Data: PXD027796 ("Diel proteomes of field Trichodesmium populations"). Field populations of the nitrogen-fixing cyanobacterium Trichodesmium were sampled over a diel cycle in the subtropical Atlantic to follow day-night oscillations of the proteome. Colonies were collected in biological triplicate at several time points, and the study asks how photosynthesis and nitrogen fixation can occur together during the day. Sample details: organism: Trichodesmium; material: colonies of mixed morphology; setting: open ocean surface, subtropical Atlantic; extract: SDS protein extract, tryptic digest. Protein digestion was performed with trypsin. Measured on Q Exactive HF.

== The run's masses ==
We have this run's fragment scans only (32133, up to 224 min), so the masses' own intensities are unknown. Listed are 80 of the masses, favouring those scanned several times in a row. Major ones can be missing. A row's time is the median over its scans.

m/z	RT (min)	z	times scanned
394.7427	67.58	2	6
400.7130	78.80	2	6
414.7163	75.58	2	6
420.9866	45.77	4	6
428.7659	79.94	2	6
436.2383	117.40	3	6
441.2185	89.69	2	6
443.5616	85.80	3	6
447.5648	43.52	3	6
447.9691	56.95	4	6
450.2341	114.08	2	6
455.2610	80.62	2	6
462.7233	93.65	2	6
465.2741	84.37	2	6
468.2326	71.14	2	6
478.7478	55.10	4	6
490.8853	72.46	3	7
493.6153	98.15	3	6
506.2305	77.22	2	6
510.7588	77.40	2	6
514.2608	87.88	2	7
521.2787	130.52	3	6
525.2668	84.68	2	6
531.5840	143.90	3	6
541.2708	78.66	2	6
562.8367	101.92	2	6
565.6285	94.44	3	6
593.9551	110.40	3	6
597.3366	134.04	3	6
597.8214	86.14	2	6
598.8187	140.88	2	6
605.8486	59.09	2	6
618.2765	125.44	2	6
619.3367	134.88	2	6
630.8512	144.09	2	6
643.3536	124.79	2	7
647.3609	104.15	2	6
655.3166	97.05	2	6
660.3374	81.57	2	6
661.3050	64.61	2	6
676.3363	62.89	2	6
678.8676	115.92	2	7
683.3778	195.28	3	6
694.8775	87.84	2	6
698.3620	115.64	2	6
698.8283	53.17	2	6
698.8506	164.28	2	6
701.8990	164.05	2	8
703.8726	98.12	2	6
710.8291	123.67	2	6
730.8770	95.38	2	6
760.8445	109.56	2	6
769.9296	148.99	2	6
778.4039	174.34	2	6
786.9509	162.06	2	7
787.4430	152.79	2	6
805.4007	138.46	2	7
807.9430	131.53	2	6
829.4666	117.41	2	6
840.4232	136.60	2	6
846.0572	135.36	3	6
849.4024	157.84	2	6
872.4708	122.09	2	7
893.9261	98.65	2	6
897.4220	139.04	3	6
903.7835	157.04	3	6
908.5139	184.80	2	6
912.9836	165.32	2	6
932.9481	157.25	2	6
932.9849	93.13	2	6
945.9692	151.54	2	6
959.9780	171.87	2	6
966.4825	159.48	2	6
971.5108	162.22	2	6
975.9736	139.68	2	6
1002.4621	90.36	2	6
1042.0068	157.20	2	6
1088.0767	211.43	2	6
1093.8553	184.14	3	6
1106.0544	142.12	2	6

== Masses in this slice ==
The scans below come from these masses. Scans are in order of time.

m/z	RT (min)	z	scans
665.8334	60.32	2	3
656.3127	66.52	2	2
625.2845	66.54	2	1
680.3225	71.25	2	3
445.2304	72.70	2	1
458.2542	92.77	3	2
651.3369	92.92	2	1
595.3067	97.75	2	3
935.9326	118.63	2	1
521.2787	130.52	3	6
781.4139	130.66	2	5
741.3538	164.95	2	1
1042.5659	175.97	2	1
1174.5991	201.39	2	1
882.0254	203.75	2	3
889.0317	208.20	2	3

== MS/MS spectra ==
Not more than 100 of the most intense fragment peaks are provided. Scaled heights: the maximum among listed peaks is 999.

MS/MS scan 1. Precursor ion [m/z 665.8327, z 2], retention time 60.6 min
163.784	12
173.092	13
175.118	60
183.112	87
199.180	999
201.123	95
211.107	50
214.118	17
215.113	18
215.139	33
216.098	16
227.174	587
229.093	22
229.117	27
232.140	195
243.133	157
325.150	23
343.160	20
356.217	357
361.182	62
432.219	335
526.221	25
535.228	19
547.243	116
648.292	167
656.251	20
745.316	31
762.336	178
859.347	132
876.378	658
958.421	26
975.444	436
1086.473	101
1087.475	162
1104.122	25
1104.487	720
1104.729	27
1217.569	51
Peak annotations: y1 at 175.118 | y2 at 232.140 | y3 at 361.182 | y4 at 432.219 | y5 at 547.243 | y6 at 648.292 | y7 at 762.336 | y8 at 876.378 | y9 at 975.444 | y10 at 1104.487 | y11 at 1217.569 | b2 at 227.174 | b3 at 356.217 | y2-NH3 at 215.113 | y8-NH3 at 859.347 | y9-NH3 at 958.421 | y10-H2O at 1086.473 | a2 at 199.180 | int EV-CO at 201.123 | int EV-H2O at 211.107 | int VN at 214.118 | int IE-CO at 215.139 | int NT at 216.098 | int NN at 229.093 | int EV at 229.117 | int IE at 243.133 | int EVN-H2O at 325.150 | int EVN at 343.160
Call: IIEVNNTDAEGR
Estimated confidence: near certain, 99%

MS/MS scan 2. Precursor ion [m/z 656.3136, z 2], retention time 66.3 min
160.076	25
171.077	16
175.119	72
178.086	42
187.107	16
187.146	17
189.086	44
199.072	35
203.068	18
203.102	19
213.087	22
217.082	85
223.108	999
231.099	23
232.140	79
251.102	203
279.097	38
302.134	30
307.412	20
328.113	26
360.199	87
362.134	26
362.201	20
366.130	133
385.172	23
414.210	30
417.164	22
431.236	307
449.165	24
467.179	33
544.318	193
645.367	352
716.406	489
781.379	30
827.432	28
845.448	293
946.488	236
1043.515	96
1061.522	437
Peak annotations: y1 at 175.119 | y2 at 232.140 | y3 at 360.199 | y4 at 431.236 | y5 at 544.318 | y6 at 645.367 | y7 at 716.406 | y8 at 845.448 | y9 at 946.488 | y10 at 1061.522 | b2 at 251.102 | b3 at 366.130 | b4 at 467.179 | y4-NH3 at 414.210 | y8-H2O at 827.432 | y10-H2O at 1043.515 | b4-H2O at 449.165 | a2 at 223.108 | int DT-CO at 189.086 | int DT-H2O at 199.072 | int TE-CO at 203.102 | int TE-H2O at 213.087 | int DT at 217.082 | int TE at 231.099 | int YD at 279.097 | int TEA at 302.134 | int DTEA at 417.164
Call: SYDTEATIAQGR
Estimated confidence: near certain, 99%

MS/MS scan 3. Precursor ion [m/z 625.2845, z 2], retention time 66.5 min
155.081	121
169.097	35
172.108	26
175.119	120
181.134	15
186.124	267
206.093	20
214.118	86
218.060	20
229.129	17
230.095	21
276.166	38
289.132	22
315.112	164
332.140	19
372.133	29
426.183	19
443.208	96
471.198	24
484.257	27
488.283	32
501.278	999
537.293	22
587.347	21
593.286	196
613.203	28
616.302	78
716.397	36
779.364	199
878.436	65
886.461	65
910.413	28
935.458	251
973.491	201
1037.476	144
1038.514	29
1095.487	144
Peak annotations: y1 at 175.119 | y5 at 501.278 | y6 at 616.302 | y7 at 779.364 | y8 at 878.436 | y9 at 935.458 | y10 at 1095.487 | b2 at 155.081 | b3 at 315.112 | b4 at 372.133 | b5 at 471.198 | y2-NH3 at 229.129 | a5 at 443.208 | int PA at 169.097 | int C[Carbamidomethyl]G at 218.060
Call: GPC[Carbamidomethyl]GVYDPASAR
Estimated confidence: near certain, 99%

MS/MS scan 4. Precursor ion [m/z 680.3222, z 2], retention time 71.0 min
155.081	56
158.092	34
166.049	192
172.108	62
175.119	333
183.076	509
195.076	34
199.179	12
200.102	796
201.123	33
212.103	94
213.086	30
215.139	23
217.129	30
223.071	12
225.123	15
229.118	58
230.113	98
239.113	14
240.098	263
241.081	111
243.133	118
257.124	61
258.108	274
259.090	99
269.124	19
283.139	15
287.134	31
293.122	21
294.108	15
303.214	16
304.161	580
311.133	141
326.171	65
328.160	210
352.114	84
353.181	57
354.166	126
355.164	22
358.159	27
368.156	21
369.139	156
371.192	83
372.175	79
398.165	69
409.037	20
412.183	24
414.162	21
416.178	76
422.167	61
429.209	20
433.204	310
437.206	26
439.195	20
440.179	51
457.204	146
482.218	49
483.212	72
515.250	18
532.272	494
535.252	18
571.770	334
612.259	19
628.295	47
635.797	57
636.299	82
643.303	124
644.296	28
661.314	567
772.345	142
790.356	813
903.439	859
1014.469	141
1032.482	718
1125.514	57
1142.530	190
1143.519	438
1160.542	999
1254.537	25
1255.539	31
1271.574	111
Peak annotations: no assignments
Call: unidentified

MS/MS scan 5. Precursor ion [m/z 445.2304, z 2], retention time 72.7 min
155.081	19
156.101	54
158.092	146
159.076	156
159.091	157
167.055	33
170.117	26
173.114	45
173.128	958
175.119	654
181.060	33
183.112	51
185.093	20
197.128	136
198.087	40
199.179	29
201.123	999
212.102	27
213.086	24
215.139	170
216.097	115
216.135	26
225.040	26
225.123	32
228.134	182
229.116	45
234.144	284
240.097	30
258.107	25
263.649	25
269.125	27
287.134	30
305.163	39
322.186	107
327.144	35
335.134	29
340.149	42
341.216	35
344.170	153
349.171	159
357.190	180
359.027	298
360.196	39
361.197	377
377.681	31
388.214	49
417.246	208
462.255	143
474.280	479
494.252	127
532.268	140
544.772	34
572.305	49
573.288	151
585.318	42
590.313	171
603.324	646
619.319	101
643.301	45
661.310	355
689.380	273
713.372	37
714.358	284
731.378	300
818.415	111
Peak annotations: no assignments
Call: unknown

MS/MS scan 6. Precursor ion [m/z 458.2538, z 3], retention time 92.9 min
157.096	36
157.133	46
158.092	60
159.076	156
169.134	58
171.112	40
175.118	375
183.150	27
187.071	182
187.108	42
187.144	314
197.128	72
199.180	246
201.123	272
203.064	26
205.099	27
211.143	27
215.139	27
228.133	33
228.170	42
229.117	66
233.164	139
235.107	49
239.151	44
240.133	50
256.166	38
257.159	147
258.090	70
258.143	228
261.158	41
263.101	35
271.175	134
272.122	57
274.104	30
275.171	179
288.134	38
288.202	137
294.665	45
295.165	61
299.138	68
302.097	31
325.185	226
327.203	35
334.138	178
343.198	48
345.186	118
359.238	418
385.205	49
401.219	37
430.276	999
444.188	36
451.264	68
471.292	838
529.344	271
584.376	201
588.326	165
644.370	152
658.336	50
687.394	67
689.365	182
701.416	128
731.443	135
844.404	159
Peak annotations: y1 at 175.118 | y2 at 288.202 | y3 at 359.238 | y4 at 430.276 | y5 at 529.344 | y6 at 644.370 | b2 at 228.170 | b3 at 343.198 | b6 at 658.336 | b8 at 844.404 | y1-NH3 at 158.092 | y2-NH3 at 271.175 | b2-NH3 at 211.143 | b3-H2O at 325.185 | int AAI at 256.166 | int SDA at 274.104 | int DAD at 302.097
Call: VKDLSDADVAAIR
Estimated confidence: likely, 75%
Runners-up: VKDLSDADVAALR (long shot, 25%)
These differ only by I and L, which have the same mass.

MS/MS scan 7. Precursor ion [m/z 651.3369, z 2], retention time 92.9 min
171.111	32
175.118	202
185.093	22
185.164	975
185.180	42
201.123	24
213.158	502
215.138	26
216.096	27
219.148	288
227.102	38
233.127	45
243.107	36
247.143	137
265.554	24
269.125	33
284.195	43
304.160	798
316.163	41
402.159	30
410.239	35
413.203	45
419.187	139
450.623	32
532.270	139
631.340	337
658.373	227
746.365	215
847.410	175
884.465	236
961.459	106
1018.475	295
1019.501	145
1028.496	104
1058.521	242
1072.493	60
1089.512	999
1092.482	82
Peak annotations: y1 at 175.118 | y2 at 304.160 | y3 at 419.187 | y4 at 532.270 | y5 at 631.340 | y6 at 746.365 | y7 at 847.410 | y8 at 961.459 | y9 at 1018.475 | y10 at 1089.512 | b2 at 213.158 | b3 at 284.195 | y3-NH3 at 402.159 | y10-NH3 at 1072.493 | a2 at 185.164 | int VA at 171.111 | int NT at 216.096 | int AGN at 243.107
Call: LVAGNTDVLDER
Estimated confidence: near certain, 99%

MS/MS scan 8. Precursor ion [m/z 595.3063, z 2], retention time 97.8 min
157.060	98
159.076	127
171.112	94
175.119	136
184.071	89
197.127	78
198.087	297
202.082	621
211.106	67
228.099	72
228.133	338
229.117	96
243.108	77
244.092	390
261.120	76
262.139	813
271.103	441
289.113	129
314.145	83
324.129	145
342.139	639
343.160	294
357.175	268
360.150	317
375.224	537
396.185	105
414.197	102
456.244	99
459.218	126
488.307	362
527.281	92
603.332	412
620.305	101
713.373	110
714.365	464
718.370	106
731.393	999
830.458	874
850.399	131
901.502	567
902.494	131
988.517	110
Peak annotations: y2 at 262.139 | y3 at 375.224 | y4 at 488.307 | y5 at 603.332 | y6 at 731.393 | y7 at 830.458 | y8 at 901.502 | y9 at 988.517 | b3 at 202.082 | b4 at 289.113 | b5 at 360.150 | b6 at 459.218 | y6-H2O at 713.373 | y6-NH3 at 714.365 | b3-H2O at 184.071 | b4-H2O at 271.103 | b5-H2O at 342.139 | a4 at 261.120 | int SA at 159.076 | int AV at 171.112 | int VQ at 228.133 | int DI at 229.117 | int QD at 244.092 | int VQD at 343.160 | int QDI at 357.175 | int AVQD at 414.197 | int VQDI at 456.244
Call: SGGSAVQDIIDK
Estimated confidence: near certain, 99%

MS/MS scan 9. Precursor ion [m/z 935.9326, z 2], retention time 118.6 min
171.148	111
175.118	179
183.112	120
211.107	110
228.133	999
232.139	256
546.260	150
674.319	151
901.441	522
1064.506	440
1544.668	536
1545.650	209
Peak annotations: y1 at 175.118 | y2 at 232.139 | y5 at 546.260 | y6 at 674.319 | y8 at 901.441 | y9 at 1064.506 | b2 at 228.133 | b2-NH3 at 211.107
Call: LNVSDDYYNLQQADGR
Estimated confidence: near certain, 99%

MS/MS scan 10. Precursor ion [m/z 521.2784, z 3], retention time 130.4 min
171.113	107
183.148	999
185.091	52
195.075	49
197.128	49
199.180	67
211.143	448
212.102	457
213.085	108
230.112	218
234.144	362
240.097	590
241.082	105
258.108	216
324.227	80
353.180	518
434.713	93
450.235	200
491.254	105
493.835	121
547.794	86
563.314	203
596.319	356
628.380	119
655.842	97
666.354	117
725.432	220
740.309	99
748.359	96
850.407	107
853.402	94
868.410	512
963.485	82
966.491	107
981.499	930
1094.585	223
Peak annotations: y2 at 234.144 | y5 at 666.354 | y7 at 868.410 | y7²⁺ at 434.713 | y8 at 981.499 | y8²⁺ at 491.254 | y9 at 1094.585 | y9²⁺ at 547.794 | y10²⁺ at 596.319 | b2 at 258.108 | y7-H2O at 850.407 | y8-H2O at 963.485 | b2-H2O at 240.097 | b2-NH3 at 241.082 | b3-H2O at 353.180 | b4-H2O at 450.235 | b5-H2O at 563.314 | b11-H2O²⁺ at 655.842 | a2 at 230.112 | int LP-CO at 183.148 | int LP at 211.143 | int LPI at 324.227
Call: QELPILSDRFESK
Estimated confidence: near certain, 99%

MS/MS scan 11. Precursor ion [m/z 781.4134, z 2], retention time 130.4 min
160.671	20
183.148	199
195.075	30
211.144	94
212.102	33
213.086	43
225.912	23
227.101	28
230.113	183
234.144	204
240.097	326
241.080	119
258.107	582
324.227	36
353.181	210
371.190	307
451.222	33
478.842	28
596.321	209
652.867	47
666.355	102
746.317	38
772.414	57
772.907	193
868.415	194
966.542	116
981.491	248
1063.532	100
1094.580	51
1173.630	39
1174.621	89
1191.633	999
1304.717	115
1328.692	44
The same neutral mass as scan 10, in a different charge state and at about the same time. Shared peaks include that scan's b2, y2, y5, y7, y8, y9 and y10²⁺.
Peak annotations: y2 at 234.144 | y5 at 666.355 | y7 at 868.415 | y8 at 981.491 | y9 at 1094.580 | y10 at 1191.633 | y10²⁺ at 596.321 | y11 at 1304.717 | y11²⁺ at 652.867 | b2 at 258.107 | b3 at 371.190 | b11 at 1328.692 | y10-H2O at 1173.630 | b2-H2O at 240.097 | b2-NH3 at 241.080 | b3-H2O at 353.181 | b4-NH3 at 451.222 | a2 at 230.113 | parent-H2O²⁺ at 772.414 | parent-NH3²⁺ at 772.907 | int LP-CO at 183.148 | int LP at 211.144 | int LPI at 324.227
Call: QELPILSDRFESK
Estimated confidence: near certain, 99%

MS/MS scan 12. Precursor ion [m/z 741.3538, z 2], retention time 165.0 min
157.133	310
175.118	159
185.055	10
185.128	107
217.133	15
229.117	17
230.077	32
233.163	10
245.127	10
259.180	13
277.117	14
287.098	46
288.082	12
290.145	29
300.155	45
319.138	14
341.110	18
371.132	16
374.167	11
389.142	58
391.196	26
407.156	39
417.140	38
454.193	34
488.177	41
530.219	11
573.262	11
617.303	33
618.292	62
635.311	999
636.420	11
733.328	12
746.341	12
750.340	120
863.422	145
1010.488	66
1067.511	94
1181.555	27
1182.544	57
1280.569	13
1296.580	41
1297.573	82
Peak annotations: y1 at 175.118 | y2 at 290.145 | y3 at 391.196 | y5 at 635.311 | y6 at 750.340 | y7 at 863.422 | y8 at 1010.488 | y9 at 1067.511 | y10 at 1182.544 | y11 at 1297.573 | b2 at 185.128 | b3 at 300.155 | y3-NH3 at 374.167 | y5-H2O at 617.303 | y5-NH3 at 618.292 | b5-H2O at 454.193 | a2 at 157.133 | int PF-CO at 217.133 | int ID at 229.117 | int PF at 245.127 | int DDG at 288.082
Call: AIDDGFIDPFTDR
Estimated confidence: very likely, 90%

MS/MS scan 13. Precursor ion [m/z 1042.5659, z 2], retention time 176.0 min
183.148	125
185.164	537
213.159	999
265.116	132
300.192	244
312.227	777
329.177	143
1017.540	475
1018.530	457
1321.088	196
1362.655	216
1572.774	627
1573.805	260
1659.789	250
Peak annotations: y10 at 1017.540 | y13 at 1362.655 | y15 at 1572.774 | b2 at 213.159 | b3 at 312.227 | y3-NH3 at 329.177 | a2 at 185.164 | int VIS at 300.192
Call: LVVISPIEDTPAFDAGIQAK
Estimated confidence: very likely, 90%

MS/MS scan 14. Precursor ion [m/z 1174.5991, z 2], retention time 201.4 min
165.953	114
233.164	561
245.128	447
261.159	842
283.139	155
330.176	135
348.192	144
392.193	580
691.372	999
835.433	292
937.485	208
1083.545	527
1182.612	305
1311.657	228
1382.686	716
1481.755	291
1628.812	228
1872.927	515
Peak annotations: y6 at 691.372 | y8 at 835.433 | y10 at 1083.545 | y11 at 1182.612 | y12 at 1311.657 | y13 at 1382.686 | y14 at 1481.755 | y15 at 1628.812 | y17 at 1872.927 | b2 at 261.159 | b3 at 348.192 | b3-H2O at 330.176 | a2 at 233.164 | int PF at 245.128 | int PGQ at 283.139 | int PFF at 392.193
Call: FLSQPFFVAEVFTGSPGQYVK
Estimated confidence: near certain, 99%

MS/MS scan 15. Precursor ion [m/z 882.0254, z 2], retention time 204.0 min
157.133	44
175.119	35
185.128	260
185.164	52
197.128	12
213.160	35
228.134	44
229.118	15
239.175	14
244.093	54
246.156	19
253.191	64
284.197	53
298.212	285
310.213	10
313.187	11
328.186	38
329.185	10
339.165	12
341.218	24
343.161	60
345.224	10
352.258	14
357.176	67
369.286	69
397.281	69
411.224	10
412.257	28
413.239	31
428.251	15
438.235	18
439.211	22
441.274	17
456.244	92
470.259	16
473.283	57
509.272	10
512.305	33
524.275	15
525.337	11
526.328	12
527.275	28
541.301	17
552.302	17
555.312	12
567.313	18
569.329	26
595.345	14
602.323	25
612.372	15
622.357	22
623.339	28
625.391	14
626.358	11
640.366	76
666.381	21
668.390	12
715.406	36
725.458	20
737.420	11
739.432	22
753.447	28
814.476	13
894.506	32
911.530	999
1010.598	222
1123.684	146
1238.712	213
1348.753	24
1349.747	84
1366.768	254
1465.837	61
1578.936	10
Peak annotations: y1 at 175.119 | y2 at 246.156 | y3 at 345.224 | y4 at 473.283 | y5 at 602.323 | y6 at 715.406 | y7 at 814.476 | y8 at 911.530 | y9 at 1010.598 | y10 at 1123.684 | y11 at 1238.712 | y12 at 1366.768 | y13 at 1465.837 | b2 at 185.128 | b3 at 298.212 | b4 at 397.281 | b5 at 525.337 | b6 at 640.366 | b7 at 753.447 | y8-NH3 at 894.506 | y12-H2O at 1348.753 | y12-NH3 at 1349.747 | b6-H2O at 622.357 | b6-NH3 at 623.339 | a2 at 157.133 | a4 at 369.286 | a6 at 612.372 | a7 at 725.458 | int LV-CO at 185.164 | int VP at 197.128 | int LV at 213.160 | int VQ at 228.134 | int DL at 229.118 | int QD at 244.093 | int ALV at 284.197 | int LVP at 310.213 | int DLV at 328.186 | int LVQ at 341.218 | int VQD at 343.161 | int QDL at 357.176 | int ALVQ at 412.257 | int LVQD at 456.244 | int VLEQ at 470.259 | int PVLEQ at 567.313 | int PVLEQV at 666.381
Call: IALVQDLVPVLEQVAR
Estimated confidence: near certain, 99%

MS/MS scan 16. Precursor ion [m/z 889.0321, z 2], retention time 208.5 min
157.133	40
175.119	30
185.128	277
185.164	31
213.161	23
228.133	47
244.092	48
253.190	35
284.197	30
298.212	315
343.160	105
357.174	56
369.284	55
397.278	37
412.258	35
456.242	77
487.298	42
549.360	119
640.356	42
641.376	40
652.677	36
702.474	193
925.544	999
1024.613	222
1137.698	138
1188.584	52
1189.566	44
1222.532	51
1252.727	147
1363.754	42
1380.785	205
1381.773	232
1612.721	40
Compared with scan 15, the neutral mass is about 14.01 Da heavier. Shared peaks include that scan's b2, b3, b4 and y1. Moved by the same mass: scan 15's y8 to 925.544, y9 to 1024.613, y10 to 1137.698, y11 to 1252.727, y12 to 1380.785.
Peak annotations: y1 at 175.119 | y8 at 925.544 | y9 at 1024.613 | y10 at 1137.698 | y11 at 1252.727 | y12 at 1380.785 | b2 at 185.128 | b3 at 298.212 | b4 at 397.278 | y12-NH3 at 1363.754 | a2 at 157.133 | a4 at 369.284 | int LV-CO at 185.164 | int LV at 213.161 | int VQ at 228.133 | int QD at 244.092 | int ALV at 284.197 | int VQD at 343.160 | int QDL at 357.174 | int LVQD at 456.242
Call: IALVQDLVPVLE[Methyl]QVAR
Estimated confidence: likely, 65%
Runners-up: IALVQDLVPVLEQVAR[Methyl] (long shot, 10%); another sequence or form (long shot, 25%)
These differ only in where the modification sits.

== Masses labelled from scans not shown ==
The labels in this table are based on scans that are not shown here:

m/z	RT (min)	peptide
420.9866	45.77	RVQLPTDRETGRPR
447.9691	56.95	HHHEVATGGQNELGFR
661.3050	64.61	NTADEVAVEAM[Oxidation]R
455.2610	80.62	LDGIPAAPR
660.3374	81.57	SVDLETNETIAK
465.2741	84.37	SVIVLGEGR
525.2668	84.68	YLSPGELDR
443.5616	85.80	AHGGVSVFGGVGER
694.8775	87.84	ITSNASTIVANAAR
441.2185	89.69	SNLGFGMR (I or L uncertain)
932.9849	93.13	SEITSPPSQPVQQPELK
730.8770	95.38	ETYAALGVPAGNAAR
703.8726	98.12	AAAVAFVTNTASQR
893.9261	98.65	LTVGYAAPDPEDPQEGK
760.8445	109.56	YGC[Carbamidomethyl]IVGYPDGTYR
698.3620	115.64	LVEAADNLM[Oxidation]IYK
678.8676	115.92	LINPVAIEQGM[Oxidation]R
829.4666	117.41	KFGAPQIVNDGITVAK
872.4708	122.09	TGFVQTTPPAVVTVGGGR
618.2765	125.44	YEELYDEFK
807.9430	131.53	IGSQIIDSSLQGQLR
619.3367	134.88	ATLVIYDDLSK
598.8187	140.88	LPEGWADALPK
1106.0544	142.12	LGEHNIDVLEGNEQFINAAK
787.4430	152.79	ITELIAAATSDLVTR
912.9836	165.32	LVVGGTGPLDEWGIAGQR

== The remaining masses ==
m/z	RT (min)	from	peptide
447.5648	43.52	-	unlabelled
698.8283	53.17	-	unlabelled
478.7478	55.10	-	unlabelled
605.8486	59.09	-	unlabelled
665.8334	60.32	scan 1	IIEVNNTDAEGR
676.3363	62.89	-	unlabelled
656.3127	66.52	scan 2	SYDTEATIAQGR
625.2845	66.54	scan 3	GPC[Carbamidomethyl]GVYDPASAR
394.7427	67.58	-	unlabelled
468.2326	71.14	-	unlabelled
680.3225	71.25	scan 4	unlabelled
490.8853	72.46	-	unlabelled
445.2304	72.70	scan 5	unlabelled
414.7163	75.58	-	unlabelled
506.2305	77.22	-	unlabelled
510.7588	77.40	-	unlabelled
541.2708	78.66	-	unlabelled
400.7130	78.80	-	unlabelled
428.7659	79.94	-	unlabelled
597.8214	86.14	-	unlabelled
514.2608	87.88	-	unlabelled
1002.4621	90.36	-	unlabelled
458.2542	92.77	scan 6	VKDLSDADVAAIR (I or L uncertain)
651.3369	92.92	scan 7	LVAGNTDVLDER
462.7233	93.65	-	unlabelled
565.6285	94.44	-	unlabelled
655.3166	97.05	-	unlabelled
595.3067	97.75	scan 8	SGGSAVQDIIDK
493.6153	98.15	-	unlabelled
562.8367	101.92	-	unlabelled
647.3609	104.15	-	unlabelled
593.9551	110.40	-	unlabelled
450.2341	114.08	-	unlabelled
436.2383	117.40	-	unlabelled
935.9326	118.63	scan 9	LNVSDDYYNLQQADGR
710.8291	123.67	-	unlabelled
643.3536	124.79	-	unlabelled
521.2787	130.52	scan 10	QELPILSDRFESK
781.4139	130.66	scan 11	QELPILSDRFESK
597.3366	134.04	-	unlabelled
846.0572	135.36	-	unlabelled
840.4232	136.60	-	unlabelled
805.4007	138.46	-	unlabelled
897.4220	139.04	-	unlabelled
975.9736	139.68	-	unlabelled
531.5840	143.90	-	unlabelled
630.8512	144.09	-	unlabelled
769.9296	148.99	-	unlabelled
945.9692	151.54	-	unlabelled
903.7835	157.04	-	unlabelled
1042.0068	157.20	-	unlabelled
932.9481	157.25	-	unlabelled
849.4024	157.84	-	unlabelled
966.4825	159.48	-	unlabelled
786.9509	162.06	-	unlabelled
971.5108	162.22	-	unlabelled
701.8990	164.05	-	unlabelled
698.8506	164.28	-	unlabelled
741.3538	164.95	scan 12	AIDDGFIDPFTDR
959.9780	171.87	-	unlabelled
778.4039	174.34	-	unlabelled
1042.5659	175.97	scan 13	LVVISPIEDTPAFDAGIQAK
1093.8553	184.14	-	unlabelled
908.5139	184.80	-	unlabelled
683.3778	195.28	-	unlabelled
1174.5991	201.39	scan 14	FLSQPFFVAEVFTGSPGQYVK
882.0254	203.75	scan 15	IALVQDLVPVLEQVAR
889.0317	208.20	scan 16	IALVQDLVPVLE[Methyl]QVAR (uncertain)
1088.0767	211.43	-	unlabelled